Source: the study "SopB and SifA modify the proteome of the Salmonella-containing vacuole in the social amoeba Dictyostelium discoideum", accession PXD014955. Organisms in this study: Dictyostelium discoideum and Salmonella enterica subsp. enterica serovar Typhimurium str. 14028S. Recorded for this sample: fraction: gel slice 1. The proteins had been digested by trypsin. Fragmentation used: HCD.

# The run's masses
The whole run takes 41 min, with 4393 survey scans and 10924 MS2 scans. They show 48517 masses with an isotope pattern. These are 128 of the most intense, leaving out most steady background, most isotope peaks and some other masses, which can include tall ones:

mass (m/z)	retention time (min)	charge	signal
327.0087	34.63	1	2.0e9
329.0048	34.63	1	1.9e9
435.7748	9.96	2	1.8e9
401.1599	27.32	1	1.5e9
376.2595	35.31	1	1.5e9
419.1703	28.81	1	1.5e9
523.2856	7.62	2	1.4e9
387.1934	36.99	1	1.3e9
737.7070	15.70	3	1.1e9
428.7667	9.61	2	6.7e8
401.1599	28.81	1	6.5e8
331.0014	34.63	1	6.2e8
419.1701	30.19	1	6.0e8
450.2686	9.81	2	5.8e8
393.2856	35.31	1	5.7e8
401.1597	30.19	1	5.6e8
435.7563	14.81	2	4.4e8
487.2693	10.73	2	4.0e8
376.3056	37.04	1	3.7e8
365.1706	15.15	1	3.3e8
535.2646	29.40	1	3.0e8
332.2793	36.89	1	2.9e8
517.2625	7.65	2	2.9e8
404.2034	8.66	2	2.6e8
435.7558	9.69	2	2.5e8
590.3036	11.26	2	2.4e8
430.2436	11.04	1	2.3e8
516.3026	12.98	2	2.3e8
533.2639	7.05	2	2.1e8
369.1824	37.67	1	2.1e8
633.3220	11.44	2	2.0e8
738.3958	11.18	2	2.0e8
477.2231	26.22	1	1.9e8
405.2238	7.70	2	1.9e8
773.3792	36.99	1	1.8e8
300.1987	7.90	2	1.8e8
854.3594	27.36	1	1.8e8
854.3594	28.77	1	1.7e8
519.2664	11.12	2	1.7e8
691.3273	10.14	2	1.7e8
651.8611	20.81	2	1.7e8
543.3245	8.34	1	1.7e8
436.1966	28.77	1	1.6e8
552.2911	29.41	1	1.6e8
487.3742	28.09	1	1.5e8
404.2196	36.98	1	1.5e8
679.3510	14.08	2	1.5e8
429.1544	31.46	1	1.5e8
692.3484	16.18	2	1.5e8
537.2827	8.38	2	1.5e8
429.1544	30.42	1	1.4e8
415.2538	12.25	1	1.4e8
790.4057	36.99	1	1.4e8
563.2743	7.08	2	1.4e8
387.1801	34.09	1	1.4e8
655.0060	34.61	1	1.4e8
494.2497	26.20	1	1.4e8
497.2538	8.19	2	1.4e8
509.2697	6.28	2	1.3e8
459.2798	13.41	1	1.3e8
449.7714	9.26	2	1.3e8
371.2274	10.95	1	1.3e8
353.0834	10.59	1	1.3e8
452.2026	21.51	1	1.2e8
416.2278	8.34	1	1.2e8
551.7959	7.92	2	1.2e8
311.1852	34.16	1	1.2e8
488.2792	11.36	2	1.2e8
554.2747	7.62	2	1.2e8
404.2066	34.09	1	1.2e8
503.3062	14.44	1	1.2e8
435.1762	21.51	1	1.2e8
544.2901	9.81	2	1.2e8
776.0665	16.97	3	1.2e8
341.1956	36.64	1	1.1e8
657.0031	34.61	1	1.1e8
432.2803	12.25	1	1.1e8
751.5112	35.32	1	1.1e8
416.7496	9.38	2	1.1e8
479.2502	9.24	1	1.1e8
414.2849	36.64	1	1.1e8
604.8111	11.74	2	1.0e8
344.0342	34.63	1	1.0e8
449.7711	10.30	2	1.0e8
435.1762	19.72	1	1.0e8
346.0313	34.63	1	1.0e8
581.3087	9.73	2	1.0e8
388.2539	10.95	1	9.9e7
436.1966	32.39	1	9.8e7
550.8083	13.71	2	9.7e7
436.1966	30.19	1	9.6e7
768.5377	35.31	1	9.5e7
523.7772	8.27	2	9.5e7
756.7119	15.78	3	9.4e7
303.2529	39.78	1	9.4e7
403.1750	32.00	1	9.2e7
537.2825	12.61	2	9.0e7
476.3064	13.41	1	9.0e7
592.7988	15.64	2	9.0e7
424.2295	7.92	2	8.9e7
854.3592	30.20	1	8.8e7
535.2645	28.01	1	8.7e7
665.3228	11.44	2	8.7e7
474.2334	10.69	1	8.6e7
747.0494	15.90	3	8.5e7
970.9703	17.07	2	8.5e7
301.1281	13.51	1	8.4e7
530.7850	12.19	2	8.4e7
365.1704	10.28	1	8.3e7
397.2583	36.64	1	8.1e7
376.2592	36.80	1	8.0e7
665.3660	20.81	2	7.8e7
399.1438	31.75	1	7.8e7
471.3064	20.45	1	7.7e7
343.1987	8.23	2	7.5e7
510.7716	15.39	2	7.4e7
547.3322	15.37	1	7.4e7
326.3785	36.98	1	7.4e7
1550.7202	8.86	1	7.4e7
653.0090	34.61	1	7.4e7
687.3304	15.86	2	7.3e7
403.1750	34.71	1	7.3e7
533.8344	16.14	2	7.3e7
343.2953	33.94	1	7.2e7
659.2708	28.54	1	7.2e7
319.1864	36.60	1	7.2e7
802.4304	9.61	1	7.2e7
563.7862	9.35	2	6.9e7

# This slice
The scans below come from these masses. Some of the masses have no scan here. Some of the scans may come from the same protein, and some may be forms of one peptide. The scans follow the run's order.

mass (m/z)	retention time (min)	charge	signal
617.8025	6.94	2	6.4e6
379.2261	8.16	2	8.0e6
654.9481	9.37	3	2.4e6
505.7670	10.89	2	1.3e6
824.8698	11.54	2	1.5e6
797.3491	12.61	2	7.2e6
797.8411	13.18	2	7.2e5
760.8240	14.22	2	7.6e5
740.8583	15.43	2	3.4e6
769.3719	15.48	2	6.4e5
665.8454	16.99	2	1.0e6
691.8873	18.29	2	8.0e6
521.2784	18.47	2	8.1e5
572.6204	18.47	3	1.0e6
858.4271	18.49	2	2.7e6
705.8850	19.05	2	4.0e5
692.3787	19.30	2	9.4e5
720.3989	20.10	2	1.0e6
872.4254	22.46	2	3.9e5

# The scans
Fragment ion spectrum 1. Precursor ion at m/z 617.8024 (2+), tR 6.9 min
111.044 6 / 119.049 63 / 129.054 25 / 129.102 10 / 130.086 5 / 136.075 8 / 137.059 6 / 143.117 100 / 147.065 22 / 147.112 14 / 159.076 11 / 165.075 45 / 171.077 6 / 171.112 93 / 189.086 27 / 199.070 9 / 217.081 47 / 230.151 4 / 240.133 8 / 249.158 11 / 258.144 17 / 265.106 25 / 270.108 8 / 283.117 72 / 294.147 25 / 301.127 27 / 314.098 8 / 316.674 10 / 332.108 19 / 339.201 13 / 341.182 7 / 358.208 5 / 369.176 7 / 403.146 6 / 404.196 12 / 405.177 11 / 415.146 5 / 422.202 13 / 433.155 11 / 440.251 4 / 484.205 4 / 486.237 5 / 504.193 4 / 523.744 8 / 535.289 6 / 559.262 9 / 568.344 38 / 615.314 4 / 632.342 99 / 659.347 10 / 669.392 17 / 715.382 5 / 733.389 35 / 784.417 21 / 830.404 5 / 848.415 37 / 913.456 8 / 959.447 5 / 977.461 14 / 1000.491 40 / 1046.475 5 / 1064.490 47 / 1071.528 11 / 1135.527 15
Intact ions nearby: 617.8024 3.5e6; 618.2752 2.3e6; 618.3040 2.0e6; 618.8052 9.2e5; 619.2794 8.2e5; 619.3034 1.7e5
Fragment matches: y1 (147.112); y2 (294.147); y3 (422.202); y4 (535.289); y5 (632.342); y5 2+ (316.674); y6 (733.389); y7 (848.415); y8 (977.461); y9 (1064.490); y10 (1135.527); b2 (171.112); b3 (258.144); y1-H2O (129.102); y1-NH3 (130.086); y3-CH4SO (358.208); y3-H2O (404.196); y3-NH3 (405.177); y5-CH4SO (568.344); y5-NH3 (615.314); y6-CH4SO (669.392); y6-H2O (715.382); y7-CH4SO (784.417); y7-H2O (830.404); y8-CH4SO (913.456); y8-H2O (959.447); y9-CH4SO (1000.491); y9-H2O (1046.475); y9-H2O 2+ (523.744); y10-CH4SO (1071.528); y10-H2O 2+ (559.262); b3-H2O (240.133); b4-H2O (369.176); b5-H2O (484.205); a2 (143.117); a3 (230.151); AS internal (159.076); SE-CO internal (189.086); SE-H2O internal (199.070); SE internal (217.081); SED-H2O internal (314.098); SED internal (332.108); PLQ internal (339.201); ASED internal (403.146); SEDT internal (433.155); TPLQ internal (440.251); PLQM[Oxidation] internal (486.237)
Candidates, best first:
1. VASEDTPLQM[Oxidation]K: 99%
Source protein: Calcium-transporting ATPase PAT1 (patA, P54678)

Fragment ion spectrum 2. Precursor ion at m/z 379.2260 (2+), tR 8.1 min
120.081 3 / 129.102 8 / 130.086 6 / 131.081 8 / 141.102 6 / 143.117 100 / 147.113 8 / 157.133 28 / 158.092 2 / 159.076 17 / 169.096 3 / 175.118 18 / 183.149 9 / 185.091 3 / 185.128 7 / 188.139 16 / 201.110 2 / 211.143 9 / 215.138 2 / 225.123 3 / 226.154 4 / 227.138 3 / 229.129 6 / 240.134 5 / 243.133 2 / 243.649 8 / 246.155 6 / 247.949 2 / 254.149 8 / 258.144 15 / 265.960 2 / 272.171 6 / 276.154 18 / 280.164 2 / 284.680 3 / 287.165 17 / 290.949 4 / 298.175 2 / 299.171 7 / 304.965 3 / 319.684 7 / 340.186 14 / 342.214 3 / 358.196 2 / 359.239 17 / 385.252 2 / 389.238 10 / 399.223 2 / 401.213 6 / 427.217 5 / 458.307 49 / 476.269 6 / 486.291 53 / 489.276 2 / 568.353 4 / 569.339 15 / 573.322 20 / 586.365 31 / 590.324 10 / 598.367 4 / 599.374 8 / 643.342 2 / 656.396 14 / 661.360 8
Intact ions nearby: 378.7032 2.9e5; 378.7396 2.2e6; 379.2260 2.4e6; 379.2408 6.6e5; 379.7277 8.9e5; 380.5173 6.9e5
Fragment matches: y1 (147.113); y2 (276.154); y3 (389.238); y4 (486.291); y4 2+ (243.649); y5 (599.374); y6 (656.396); b2 (159.076); y1-H2O (129.102); y1-NH3 (130.086); y2-H2O (258.144); b3-H2O (254.149); a2 (131.081); PLE internal (340.186)
Candidates, best first:
1. TGLPLEK: 99%
Source protein: Calcium-transporting ATPase PAT1 (patA, P54678)

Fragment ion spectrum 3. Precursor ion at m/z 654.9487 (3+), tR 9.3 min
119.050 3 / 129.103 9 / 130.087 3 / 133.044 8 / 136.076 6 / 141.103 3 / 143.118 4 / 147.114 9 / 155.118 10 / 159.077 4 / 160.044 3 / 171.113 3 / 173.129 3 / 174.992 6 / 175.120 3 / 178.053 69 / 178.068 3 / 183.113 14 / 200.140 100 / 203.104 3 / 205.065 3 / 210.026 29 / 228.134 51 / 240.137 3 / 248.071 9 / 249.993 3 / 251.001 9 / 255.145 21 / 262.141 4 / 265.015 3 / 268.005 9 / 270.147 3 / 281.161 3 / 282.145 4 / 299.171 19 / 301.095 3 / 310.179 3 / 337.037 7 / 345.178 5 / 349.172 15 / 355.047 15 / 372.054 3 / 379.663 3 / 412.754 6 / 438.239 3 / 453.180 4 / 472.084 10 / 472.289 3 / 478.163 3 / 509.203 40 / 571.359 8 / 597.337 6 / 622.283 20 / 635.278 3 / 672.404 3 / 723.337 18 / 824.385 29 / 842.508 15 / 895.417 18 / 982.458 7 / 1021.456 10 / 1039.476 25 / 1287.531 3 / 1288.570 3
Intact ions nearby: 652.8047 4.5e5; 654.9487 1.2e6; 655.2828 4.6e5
Fragment matches: y1 (147.114); y2 (262.141); y3 (349.172); y4 (509.203); y5 (622.283); y6 (723.337); y7 (824.385); y8 (895.417); y9 (982.458); y10 (1039.476); b2 (228.134); b3 (299.171); y1-H2O (129.103); y1-NH3 (130.087); y10-H2O (1021.456); y12-H2O 2+ (635.278); b3-H2O (281.161); b3-NH3 (282.145); a2 (200.140); AS internal (159.077); TT internal (203.104); M[Oxidation]G internal (205.065); SC[Carbamidomethyl] internal (248.071); SC[Carbamidomethyl]ET internal (478.163); C(cam) immonium (133.044)
Candidates, best first:
1. NLASC[Carbamidomethyl]ETM[Oxidation]GSATTIC[Carbamidomethyl]SDK selected as M+1: 99%
Source protein: Calcium-transporting ATPase PAT1 (patA, P54678)

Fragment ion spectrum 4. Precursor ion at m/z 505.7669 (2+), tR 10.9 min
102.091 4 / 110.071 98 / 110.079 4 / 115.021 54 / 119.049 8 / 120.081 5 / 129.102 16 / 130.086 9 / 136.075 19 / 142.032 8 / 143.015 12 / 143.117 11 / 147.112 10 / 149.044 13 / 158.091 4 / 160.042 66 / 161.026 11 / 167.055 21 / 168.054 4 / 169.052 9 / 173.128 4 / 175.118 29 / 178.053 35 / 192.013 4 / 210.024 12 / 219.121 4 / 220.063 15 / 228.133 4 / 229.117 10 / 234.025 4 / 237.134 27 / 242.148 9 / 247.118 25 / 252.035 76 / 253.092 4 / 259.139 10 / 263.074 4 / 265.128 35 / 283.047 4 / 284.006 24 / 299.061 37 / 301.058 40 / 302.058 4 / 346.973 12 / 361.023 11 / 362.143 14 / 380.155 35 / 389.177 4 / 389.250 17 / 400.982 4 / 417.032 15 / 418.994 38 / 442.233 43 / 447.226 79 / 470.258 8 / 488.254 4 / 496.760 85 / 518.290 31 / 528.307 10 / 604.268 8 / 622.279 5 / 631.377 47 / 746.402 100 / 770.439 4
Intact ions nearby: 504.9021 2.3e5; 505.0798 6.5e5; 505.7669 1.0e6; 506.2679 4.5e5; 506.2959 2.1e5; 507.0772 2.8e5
Fragment matches: y1 (175.118); y3 (389.250); y4 (518.290); y5 (631.377); y6 (746.402); y7 2+ (442.233); b2 (265.128); b3 (380.155); b5 (622.279); y1-NH3 (158.091); y2-NH3 (259.139); b2-H2O (247.118); b3-H2O (362.143); b5-H2O (604.268); a2 (237.134); precursor-H2O 2+ (496.760); DI internal (229.117); HD internal (253.092); H immonium (110.071)
Candidates, best first:
1. [Formyl]-VHDIEITR: 85%
Source protein: Calcium-transporting ATPase PAT1 (patA, P54678)

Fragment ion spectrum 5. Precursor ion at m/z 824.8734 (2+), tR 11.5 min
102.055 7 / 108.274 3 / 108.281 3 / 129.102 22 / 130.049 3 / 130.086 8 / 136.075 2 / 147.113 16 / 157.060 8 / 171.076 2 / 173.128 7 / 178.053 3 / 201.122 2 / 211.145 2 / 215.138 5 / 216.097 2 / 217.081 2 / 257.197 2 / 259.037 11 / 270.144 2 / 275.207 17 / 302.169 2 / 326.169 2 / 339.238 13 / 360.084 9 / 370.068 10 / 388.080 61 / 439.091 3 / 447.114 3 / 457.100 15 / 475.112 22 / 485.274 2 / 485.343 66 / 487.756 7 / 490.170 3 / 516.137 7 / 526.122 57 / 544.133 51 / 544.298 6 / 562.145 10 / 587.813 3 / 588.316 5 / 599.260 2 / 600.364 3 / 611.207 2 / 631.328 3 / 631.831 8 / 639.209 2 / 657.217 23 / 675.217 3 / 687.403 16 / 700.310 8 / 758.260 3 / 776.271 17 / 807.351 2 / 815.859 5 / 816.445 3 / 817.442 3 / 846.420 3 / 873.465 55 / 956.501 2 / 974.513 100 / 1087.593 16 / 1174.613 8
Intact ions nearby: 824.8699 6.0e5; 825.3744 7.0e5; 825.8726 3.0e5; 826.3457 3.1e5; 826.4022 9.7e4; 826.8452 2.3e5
Fragment matches: y1 (147.113); y2 (275.207); y4 (485.343); y5 (600.364); y6 (687.403); y7 (816.445); y8 (873.465); y9 (974.513); y9 2+ (487.756); y10 (1087.593); y10 2+ (544.298); y11 (1174.613); y11 2+ (587.813); y12 2+ (631.328); b2 (259.037); b3 (388.080); b4 (475.112); b5 (562.145); b6 (675.217); b7 (776.271); y1-H2O (129.102); y1-NH3 (130.086); y2-H2O (257.197); y9-H2O (956.501); b3-H2O (370.068); b4-H2O (457.100); b5-H2O (544.133); b6-H2O (657.217); b7-H2O (758.260); a3 (360.084); a4 (447.114); precursor-H2O 2+ (815.859); SI-CO internal (173.128); SI internal (201.122); PI internal (211.145); IT internal (215.138); ES internal (217.081); SIT internal (302.169); DPI internal (326.169); PIK internal (339.238); E immonium (102.055); y7 isotope (817.442)
Candidates, best first:
1. C[Pyro-carbamidomethyl]DESSITGESDPIKK: 75%
Source protein: Calcium-transporting ATPase PAT1 (patA, P54678), if the peptide is right

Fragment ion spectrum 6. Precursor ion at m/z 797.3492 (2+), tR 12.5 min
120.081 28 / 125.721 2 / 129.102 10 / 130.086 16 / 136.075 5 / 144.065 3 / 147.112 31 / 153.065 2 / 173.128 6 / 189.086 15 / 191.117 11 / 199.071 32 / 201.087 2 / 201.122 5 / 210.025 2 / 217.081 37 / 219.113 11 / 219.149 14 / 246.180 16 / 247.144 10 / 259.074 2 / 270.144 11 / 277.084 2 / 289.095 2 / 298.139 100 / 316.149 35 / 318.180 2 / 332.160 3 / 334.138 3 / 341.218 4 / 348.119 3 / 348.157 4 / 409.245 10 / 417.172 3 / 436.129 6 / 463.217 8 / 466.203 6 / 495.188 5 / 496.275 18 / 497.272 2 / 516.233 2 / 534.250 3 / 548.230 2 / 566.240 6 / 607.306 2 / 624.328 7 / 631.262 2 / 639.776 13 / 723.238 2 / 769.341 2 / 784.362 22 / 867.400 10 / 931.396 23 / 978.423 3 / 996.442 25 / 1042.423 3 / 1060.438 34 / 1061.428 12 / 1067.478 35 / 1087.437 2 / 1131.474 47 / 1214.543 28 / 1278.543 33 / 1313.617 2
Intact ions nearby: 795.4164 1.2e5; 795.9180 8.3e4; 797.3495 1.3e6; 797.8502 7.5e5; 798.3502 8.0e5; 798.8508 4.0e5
Fragment matches: y1 (147.112); y2 (246.180); y3 (409.245); y4 (496.275); y5 (624.328); y6 (784.362); y7 (931.396); y7 2+ (466.203); y8 (1060.438); y9 (1131.474); y9 2+ (566.240); y10 (1278.543); y10 2+ (639.776); b2 (217.081); b3 (316.149); b4 (463.217); b5 (534.250); y1-H2O (129.102); y1-NH3 (130.086); y5-NH3 (607.306); y7-CH4SO (867.400); y8-CH4SO (996.442); y8-H2O (1042.423); y9-CH4SO (1067.478); y10-CH4SO (1214.543); y10-NH3 2+ (631.262); y11-CH4SO (1313.617); b2-H2O (199.071); b3-H2O (298.139); a2 (189.086); TV-CO internal (173.128); FA-CO internal (191.117); AE internal (201.087); TV internal (201.122); FA internal (219.113); VF-CO internal (219.149); VF internal (247.144); EM[Oxidation]-H2O internal (259.074); EM[Oxidation] internal (277.084); C[Carbamidomethyl]Q internal (289.095); VFA internal (318.180); AEM[Oxidation] internal (348.119); FAE internal (348.157); M[Oxidation]C[Carbamidomethyl]Q internal (436.129); FAEM[Oxidation] internal (495.188); F immonium (120.081); Y immonium (136.075)
Candidates, best first:
1. DTVFAEM[Oxidation]C[Carbamidomethyl]QSYVK: 99%
Source protein: ATP synthase subunit alpha, mitochondrial (atp1, Q9XPJ9)

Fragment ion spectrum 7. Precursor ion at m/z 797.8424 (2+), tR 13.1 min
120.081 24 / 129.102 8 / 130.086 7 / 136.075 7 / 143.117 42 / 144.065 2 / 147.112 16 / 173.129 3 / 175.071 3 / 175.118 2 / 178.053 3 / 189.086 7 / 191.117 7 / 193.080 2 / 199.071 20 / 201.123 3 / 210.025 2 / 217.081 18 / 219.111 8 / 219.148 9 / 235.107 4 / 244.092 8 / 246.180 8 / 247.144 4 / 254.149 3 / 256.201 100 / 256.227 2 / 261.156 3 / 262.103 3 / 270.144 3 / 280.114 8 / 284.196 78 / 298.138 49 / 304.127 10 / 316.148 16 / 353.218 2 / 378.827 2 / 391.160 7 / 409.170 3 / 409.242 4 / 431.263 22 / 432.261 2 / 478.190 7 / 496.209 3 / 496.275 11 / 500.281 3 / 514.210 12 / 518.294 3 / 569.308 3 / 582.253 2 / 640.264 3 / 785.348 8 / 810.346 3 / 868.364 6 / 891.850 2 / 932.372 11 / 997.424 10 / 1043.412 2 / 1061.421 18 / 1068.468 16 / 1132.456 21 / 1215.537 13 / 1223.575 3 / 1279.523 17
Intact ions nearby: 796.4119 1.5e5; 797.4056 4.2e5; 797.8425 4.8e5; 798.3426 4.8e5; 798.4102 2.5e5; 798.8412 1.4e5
Compared with scan 6, this peptide measures about 0.99 Da heavier. The peaks in common include scan 6's b2, b3, y1, y2, y3 and y4. Moved by the same mass: that scan's y6 to 785.348, y7 to 932.372, y8 to 1061.421, y9 to 1132.456, y10 to 1279.523.
Fragment matches: y1 (147.112); y2 (246.180); y3 (409.242); y4 (496.275); y6 (785.348); y7 (932.372); y8 (1061.421); y9 (1132.456); y10 (1279.523); y10 2+ (640.264); b2 (217.081); b3 (316.148); y1-H2O (129.102); y1-NH3 (130.086); y8-CH4SO (997.424); y8-H2O (1043.412); b2-H2O (199.071); b3-H2O (298.138); a2 (189.086); F immonium (120.081); Y immonium (136.075)
Candidates, best first:
1. DTVFAEM[Oxidation]C[Carbamidomethyl]Q[Deamidated]SYVK: 99%
Source protein: ATP synthase subunit alpha, mitochondrial (atp1, Q9XPJ9)

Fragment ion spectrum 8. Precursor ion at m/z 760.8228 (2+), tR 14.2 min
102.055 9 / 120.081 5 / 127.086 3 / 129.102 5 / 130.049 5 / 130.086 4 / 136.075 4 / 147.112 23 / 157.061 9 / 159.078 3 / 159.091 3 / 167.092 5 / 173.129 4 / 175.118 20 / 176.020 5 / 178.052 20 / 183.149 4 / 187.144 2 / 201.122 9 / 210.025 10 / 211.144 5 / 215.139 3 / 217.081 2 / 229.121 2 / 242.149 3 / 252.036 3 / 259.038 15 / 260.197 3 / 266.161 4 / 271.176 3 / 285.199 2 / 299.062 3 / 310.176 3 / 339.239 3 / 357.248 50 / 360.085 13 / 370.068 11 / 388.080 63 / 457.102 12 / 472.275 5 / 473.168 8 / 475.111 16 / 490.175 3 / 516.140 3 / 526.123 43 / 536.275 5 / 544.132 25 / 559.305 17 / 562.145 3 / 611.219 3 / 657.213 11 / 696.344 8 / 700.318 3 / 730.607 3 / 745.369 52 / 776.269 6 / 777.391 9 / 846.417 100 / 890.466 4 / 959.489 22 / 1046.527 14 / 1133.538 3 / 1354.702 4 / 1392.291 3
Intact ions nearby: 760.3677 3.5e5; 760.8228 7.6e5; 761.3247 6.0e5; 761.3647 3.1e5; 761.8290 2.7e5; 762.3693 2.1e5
Fragment matches: y1 (147.112); y2 (260.197); y3 (357.248); y4 (472.275); y5 (559.305); y7 (745.369); y8 (846.417); y9 (959.489); y10 (1046.527); b2 (259.038); b3 (388.080); b4 (475.111); b5 (562.145); b7 (776.269); y1-H2O (129.102); y1-NH3 (130.086); y3-H2O (339.239); b3-H2O (370.068); b4-H2O (457.102); b5-H2O (544.132); b6-H2O (657.213); a3 (360.085); TG internal (159.078); SI-CO internal (173.129); PI-CO internal (183.149); IT-CO internal (187.144); SI internal (201.122); PI internal (211.144); IT internal (215.139); ES internal (217.081); E immonium (102.055)
Candidates, best first:
1. C[Pyro-carbamidomethyl]DESSITGESDPIK: 75%
Source protein: Calcium-transporting ATPase PAT1 (patA, P54678), if the peptide is right

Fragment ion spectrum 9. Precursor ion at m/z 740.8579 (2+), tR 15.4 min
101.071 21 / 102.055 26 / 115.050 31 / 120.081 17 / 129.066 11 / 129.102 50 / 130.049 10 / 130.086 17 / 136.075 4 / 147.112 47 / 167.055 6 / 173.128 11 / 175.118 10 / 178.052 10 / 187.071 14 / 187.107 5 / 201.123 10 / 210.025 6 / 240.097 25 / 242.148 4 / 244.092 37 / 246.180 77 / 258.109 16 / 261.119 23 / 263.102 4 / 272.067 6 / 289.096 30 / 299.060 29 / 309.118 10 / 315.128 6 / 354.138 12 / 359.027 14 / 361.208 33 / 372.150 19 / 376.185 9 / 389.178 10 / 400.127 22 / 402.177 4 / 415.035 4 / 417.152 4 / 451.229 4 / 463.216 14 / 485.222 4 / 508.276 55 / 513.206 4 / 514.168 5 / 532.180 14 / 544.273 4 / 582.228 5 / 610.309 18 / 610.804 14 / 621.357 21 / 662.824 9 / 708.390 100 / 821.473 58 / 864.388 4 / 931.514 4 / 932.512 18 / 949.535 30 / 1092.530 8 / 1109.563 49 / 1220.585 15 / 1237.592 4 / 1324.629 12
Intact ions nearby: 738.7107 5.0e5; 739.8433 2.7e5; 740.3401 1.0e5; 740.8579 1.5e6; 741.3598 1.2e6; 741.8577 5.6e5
Fragment matches: y1 (147.112); y2 (246.180); y3 (361.208); y4 (508.276); y5 (621.357); y6 (708.390); y7 (821.473); y8 (949.535); y9 (1109.563); b2 (115.050); b3 (244.092); b4 (372.150); b5 (532.180); y1-H2O (129.102); y1-NH3 (130.086); y8-H2O (931.514); y8-NH3 (932.512); y9-NH3 (1092.530); y10-NH3 (1220.585); y10-H2O 2+ (610.309); y10-NH3 2+ (610.804); b4-H2O (354.138); b5-H2O (514.168); IS-CO internal (173.128); GE internal (187.071); IS internal (201.123); EQ-H2O internal (240.097); QI internal (242.148); EQ internal (258.109); FD internal (263.102); QC[Carbamidomethyl] internal (289.096); GEQ internal (315.128); IFD internal (376.185); C[Carbamidomethyl]QI internal (402.177); QC[Carbamidomethyl]Q internal (417.152); SIFD internal (463.216); Q immonium (101.071); E immonium (102.055); F immonium (120.081)
Candidates, best first:
1. GGEQC[Carbamidomethyl]QISIFDVK: 99%
Source protein: Calcium-transporting ATPase PAT1 (patA, P54678)

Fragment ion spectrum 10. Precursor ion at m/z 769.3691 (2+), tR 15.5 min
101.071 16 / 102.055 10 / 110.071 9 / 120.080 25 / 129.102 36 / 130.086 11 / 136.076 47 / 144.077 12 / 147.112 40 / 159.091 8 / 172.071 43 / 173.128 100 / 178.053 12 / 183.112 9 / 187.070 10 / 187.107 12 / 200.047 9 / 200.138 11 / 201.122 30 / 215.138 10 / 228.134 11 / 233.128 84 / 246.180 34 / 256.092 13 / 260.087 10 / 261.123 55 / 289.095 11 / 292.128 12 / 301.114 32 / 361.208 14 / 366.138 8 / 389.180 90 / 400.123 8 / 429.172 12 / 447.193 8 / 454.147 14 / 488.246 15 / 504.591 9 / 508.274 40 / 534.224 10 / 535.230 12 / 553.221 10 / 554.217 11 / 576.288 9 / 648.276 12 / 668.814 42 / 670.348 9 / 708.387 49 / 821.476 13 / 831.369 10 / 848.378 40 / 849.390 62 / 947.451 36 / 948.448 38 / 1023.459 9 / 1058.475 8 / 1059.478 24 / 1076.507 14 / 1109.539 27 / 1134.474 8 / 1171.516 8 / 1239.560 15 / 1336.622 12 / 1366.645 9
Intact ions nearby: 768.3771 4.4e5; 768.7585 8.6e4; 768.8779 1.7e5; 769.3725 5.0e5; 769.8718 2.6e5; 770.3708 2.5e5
Against scan 9, the neutral mass is about 57.02 Da heavier. Shared peaks include that scan's y1, y2, y3, y4, y6 and y7. Moved by the same mass: that scan's b2 to 172.071, b3 to 301.114, b4 to 429.172.
Fragment matches: y1 (147.112); y2 (246.180); y3 (361.208); y4 (508.274); y6 (708.387); y7 (821.476); b2 (172.071); b3 (301.114); b4 (429.172); y1-H2O (129.102); y1-NH3 (130.086); a2 (144.077); Q immonium (101.071); E immonium (102.055); F immonium (120.080)
Candidates, best first:
1. [Carbamidomethyl]-GGEQC[Carbamidomethyl]QISIFDVK: 70%
Source protein: Calcium-transporting ATPase PAT1 (patA, P54678), if the peptide is right

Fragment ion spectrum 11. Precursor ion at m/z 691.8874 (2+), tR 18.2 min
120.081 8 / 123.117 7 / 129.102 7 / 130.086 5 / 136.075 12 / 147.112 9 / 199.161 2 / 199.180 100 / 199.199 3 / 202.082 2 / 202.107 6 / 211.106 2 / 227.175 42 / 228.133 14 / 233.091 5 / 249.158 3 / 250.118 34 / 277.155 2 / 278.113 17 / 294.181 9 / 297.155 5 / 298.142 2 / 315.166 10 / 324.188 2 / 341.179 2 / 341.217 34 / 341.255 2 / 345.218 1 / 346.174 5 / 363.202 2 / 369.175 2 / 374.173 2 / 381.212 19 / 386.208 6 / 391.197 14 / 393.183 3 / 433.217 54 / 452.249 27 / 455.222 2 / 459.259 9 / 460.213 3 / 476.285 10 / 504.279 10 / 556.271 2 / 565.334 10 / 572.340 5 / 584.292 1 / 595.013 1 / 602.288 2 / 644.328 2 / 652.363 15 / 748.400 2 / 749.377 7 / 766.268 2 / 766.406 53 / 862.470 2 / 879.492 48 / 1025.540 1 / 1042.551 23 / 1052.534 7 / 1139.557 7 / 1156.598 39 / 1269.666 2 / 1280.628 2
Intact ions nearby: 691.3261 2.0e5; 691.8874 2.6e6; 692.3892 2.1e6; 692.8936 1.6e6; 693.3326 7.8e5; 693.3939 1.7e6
Fragment matches: y1 (147.112); y2 (294.181); y3 (381.212); y4 (452.249); y5 (565.334); y6 (652.363); y7 (766.406); y8 (879.492); y9 (1042.551); y10 (1156.598); b2 (227.175); b3 (341.217); b4 (504.279); y1-H2O (129.102); y1-NH3 (130.086); y2-NH3 (277.155); y3-H2O (363.202); y7-H2O (748.400); y7-NH3 (749.377); y8-NH3 (862.470); b3-NH3 (324.188); a2 (199.180); a4 (476.285); NS internal (202.082); LN internal (228.133); NY-CO internal (250.118); NY internal (278.113); INS-H2O internal (297.155); INS internal (315.166); LNY internal (391.197); F immonium (120.081); Y immonium (136.075)
Candidates, best first:
1. LLNYINSIASFK: 99%
Source protein: ATP synthase subunit alpha, mitochondrial (atp1, Q9XPJ9)

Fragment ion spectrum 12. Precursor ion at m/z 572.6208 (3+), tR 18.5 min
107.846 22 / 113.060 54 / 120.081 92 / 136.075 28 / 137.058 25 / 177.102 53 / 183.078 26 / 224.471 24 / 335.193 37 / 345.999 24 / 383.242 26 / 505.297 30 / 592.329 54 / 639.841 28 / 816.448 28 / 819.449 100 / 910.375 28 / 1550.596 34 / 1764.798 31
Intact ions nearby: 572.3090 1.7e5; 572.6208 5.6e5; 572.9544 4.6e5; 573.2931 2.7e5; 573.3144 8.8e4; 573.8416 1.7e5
Fragment matches: y3 (335.193); y5 (505.297); y6 (592.329); y9 (819.449); y13-NH3 2+ (639.841); a2 (177.102); F immonium (120.081); Y immonium (136.075)
Candidates, best first:
1. GFDTYAELGGLSGLSTK: 90%
Source protein: Calcium-transporting ATPase PAT1 (patA, P54678)

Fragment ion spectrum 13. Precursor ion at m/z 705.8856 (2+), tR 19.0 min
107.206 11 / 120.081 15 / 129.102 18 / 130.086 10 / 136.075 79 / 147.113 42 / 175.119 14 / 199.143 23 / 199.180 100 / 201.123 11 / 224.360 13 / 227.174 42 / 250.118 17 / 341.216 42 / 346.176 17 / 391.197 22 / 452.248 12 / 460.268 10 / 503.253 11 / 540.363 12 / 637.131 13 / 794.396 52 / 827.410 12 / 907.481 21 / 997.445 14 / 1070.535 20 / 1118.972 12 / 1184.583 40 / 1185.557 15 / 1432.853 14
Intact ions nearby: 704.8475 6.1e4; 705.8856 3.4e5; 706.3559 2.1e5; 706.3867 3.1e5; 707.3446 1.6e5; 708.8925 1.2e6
Relative to scan 11, this peptide measures about 28.00 Da heavier. Recurring here: that scan's b2, b3, y1 and y4. Moved by the same mass: scan 11's y7 to 794.396, y8 to 907.481, y9 to 1070.535, y10 to 1184.583.
Fragment matches: y1 (147.113); y4 (452.248); y7 (794.396); y8 (907.481); y9 (1070.535); y10 (1184.583); b2 (227.174); b3 (341.216); y1-H2O (129.102); y1-NH3 (130.086); a2 (199.180); LNY internal (391.197); F immonium (120.081); Y immonium (136.075)
Candidates, best first:
1. LLNYINS[Formyl]IASFK: 80%
2. LLNYINSIAS[Formyl]FK: 5%
Source protein: ATP synthase subunit alpha, mitochondrial (atp1, Q9XPJ9)

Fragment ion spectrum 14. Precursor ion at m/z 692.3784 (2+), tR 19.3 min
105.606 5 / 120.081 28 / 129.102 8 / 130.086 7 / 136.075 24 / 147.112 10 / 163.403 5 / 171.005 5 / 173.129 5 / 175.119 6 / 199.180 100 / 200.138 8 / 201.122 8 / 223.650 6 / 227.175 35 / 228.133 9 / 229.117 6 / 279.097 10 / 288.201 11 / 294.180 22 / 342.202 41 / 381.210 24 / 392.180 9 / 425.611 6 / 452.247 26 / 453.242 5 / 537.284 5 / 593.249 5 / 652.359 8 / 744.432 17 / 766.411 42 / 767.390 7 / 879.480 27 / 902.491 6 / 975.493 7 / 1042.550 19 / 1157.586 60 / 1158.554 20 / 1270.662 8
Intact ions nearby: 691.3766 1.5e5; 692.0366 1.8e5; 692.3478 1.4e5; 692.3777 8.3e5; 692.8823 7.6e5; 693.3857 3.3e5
Compared with scan 11, the neutral mass is about 0.98 Da heavier. Recurring here: scan 11's y1, y2, y3, y4, y6, y7, y8 and y9. Moved by the same mass: scan 11's b3 to 342.202, y10 to 1157.586.
Fragment matches: y1 (147.112); y2 (294.180); y3 (381.210); y4 (452.247); y6 (652.359); y7 (766.411); y8 (879.480); y9 (1042.550); y10 (1157.586); y11 (1270.662); b2 (227.175); b3 (342.202); y1-H2O (129.102); y1-NH3 (130.086); a2 (199.180); SI-CO internal (173.129); IN-CO internal (200.138); SI internal (201.122); IN internal (228.133); LN[Deamidated] internal (229.117); N[Deamidated]Y internal (279.097); LN[Deamidated]Y internal (392.180); F immonium (120.081); Y immonium (136.075)
Candidates, best first:
1. LLN[Deamidated]YINSIASFK: 99%
Source protein: ATP synthase subunit alpha, mitochondrial (atp1, Q9XPJ9)

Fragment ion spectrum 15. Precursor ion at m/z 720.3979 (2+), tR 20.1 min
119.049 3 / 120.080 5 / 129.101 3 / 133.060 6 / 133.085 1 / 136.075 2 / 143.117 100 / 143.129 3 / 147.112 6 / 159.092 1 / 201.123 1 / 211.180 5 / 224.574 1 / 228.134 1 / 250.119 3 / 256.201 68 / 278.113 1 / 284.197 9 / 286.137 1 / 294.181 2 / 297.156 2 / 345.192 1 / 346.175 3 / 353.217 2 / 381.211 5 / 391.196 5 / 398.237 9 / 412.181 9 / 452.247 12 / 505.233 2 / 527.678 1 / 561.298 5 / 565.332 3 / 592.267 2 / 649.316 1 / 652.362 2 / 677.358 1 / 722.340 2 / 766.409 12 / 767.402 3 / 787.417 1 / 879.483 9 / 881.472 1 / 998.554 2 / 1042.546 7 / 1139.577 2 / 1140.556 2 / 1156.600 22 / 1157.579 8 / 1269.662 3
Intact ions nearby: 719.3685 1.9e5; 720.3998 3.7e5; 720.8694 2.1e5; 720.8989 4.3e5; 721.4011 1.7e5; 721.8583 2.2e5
Relative to scan 11, this peptide measures about 57.02 Da heavier. Recurring here: that scan's y3, y4, y5, y6, y7, y8, y9 and y10. Shifted by that mass: scan 11's b2 to 284.197, b3 to 398.237, b4 to 561.298.
Fragment matches: y1 (147.112); y2 (294.181); y3 (381.211); y4 (452.247); y5 (565.332); y6 (652.362); y7 (766.409); y8 (879.483); y9 (1042.546); y10 (1156.600); y11 (1269.662); b2 (284.197); b3 (398.237); b4 (561.298); y1-H2O (129.101); y10-NH3 (1139.577); a1 (143.117); a2 (256.201); SI internal (201.123); LN internal (228.134); NY-CO internal (250.119); NY internal (278.113); LNY internal (391.196); F immonium (120.080); Y immonium (136.075)
Candidates, best first:
1. [Carbamidomethyl]-LLNYINSIASFK: 85%
Source protein: ATP synthase subunit alpha, mitochondrial (atp1, Q9XPJ9)

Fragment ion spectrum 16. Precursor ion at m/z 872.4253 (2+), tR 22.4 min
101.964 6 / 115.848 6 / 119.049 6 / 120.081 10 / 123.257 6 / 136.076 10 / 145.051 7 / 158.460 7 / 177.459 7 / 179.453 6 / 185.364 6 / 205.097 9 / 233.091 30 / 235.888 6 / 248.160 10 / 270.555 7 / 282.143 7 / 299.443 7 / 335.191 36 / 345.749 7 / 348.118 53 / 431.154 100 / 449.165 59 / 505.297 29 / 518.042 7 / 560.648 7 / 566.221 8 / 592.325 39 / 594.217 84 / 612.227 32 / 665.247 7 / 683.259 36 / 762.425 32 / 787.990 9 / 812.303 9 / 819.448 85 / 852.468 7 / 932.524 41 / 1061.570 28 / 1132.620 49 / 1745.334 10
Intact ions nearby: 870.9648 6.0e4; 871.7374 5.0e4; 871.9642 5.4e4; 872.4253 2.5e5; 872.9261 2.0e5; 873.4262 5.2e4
Relative to scan 12, the neutral mass is about 28.00 Da heavier. Recurring here: scan 12's y3, y5, y6 and y9.
Fragment matches: y2 (248.160); y3 (335.191); y5 (505.297); y6 (592.325); y8 (762.425); y9 (819.448); y10 (932.524); y11 (1061.570); y12 (1132.620); b2 (233.091); b3 (348.118); b4 (449.165); b5 (612.227); b6 (683.259); b7 (812.303); b4-H2O (431.154); b5-H2O (594.217); b6-H2O (665.247); a2 (205.097); F immonium (120.081); Y immonium (136.076)
Candidates, best first:
1. [Formyl]-GFDTYAELGGLSGLSTK: 90%
Source protein: Calcium-transporting ATPase PAT1 (patA, P54678)

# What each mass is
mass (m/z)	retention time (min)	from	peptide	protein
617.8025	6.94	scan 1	VASEDTPLQM[Oxidation]K	patA
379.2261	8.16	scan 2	TGLPLEK	patA
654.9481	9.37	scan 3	NLASC[Carbamidomethyl]ETM[Oxidation]GSATTIC[Carbamidomethyl]SDK selected as M+1	patA
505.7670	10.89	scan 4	[Formyl]-VHDIEITR	patA
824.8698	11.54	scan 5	C[Pyro-carbamidomethyl]DESSITGESDPIKK (uncertain)	patA, if the peptide is right
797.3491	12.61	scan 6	DTVFAEM[Oxidation]C[Carbamidomethyl]QSYVK	atp1
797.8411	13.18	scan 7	DTVFAEM[Oxidation]C[Carbamidomethyl]Q[Deamidated]SYVK	atp1
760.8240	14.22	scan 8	C[Pyro-carbamidomethyl]DESSITGESDPIK (uncertain)	patA, if the peptide is right
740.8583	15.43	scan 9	GGEQC[Carbamidomethyl]QISIFDVK	patA
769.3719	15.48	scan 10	[Carbamidomethyl]-GGEQC[Carbamidomethyl]QISIFDVK (uncertain)	patA, if the peptide is right
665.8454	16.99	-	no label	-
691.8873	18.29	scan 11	LLNYINSIASFK	atp1
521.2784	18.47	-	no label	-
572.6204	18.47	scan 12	GFDTYAELGGLSGLSTK	patA
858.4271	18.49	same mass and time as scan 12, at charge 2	GFDTYAELGGLSGLSTK	patA
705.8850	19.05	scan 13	LLNYINS[Formyl]IASFK (site uncertain)	atp1
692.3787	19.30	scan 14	LLN[Deamidated]YINSIASFK	atp1
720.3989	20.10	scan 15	[Carbamidomethyl]-LLNYINSIASFK	atp1
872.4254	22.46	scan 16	[Formyl]-GFDTYAELGGLSGLSTK	patA

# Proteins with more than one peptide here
- Scans 1, 2, 3, 4, 9, 12 and 16: 6 peptides of Calcium-transporting ATPase PAT1 (patA, P54678). These scans cover residues 35-51, 58-64, 173-185, 270-280, 313-320 and 369-386 of its 1115 residues. Scans 5, 8 and 10 may belong here too.
- Scans 6, 7, 11, 13, 14 and 15: 2 peptides of ATP synthase subunit alpha, mitochondrial (atp1, Q9XPJ9). These scans cover residues 480-491 and 507-519 of its 519 residues.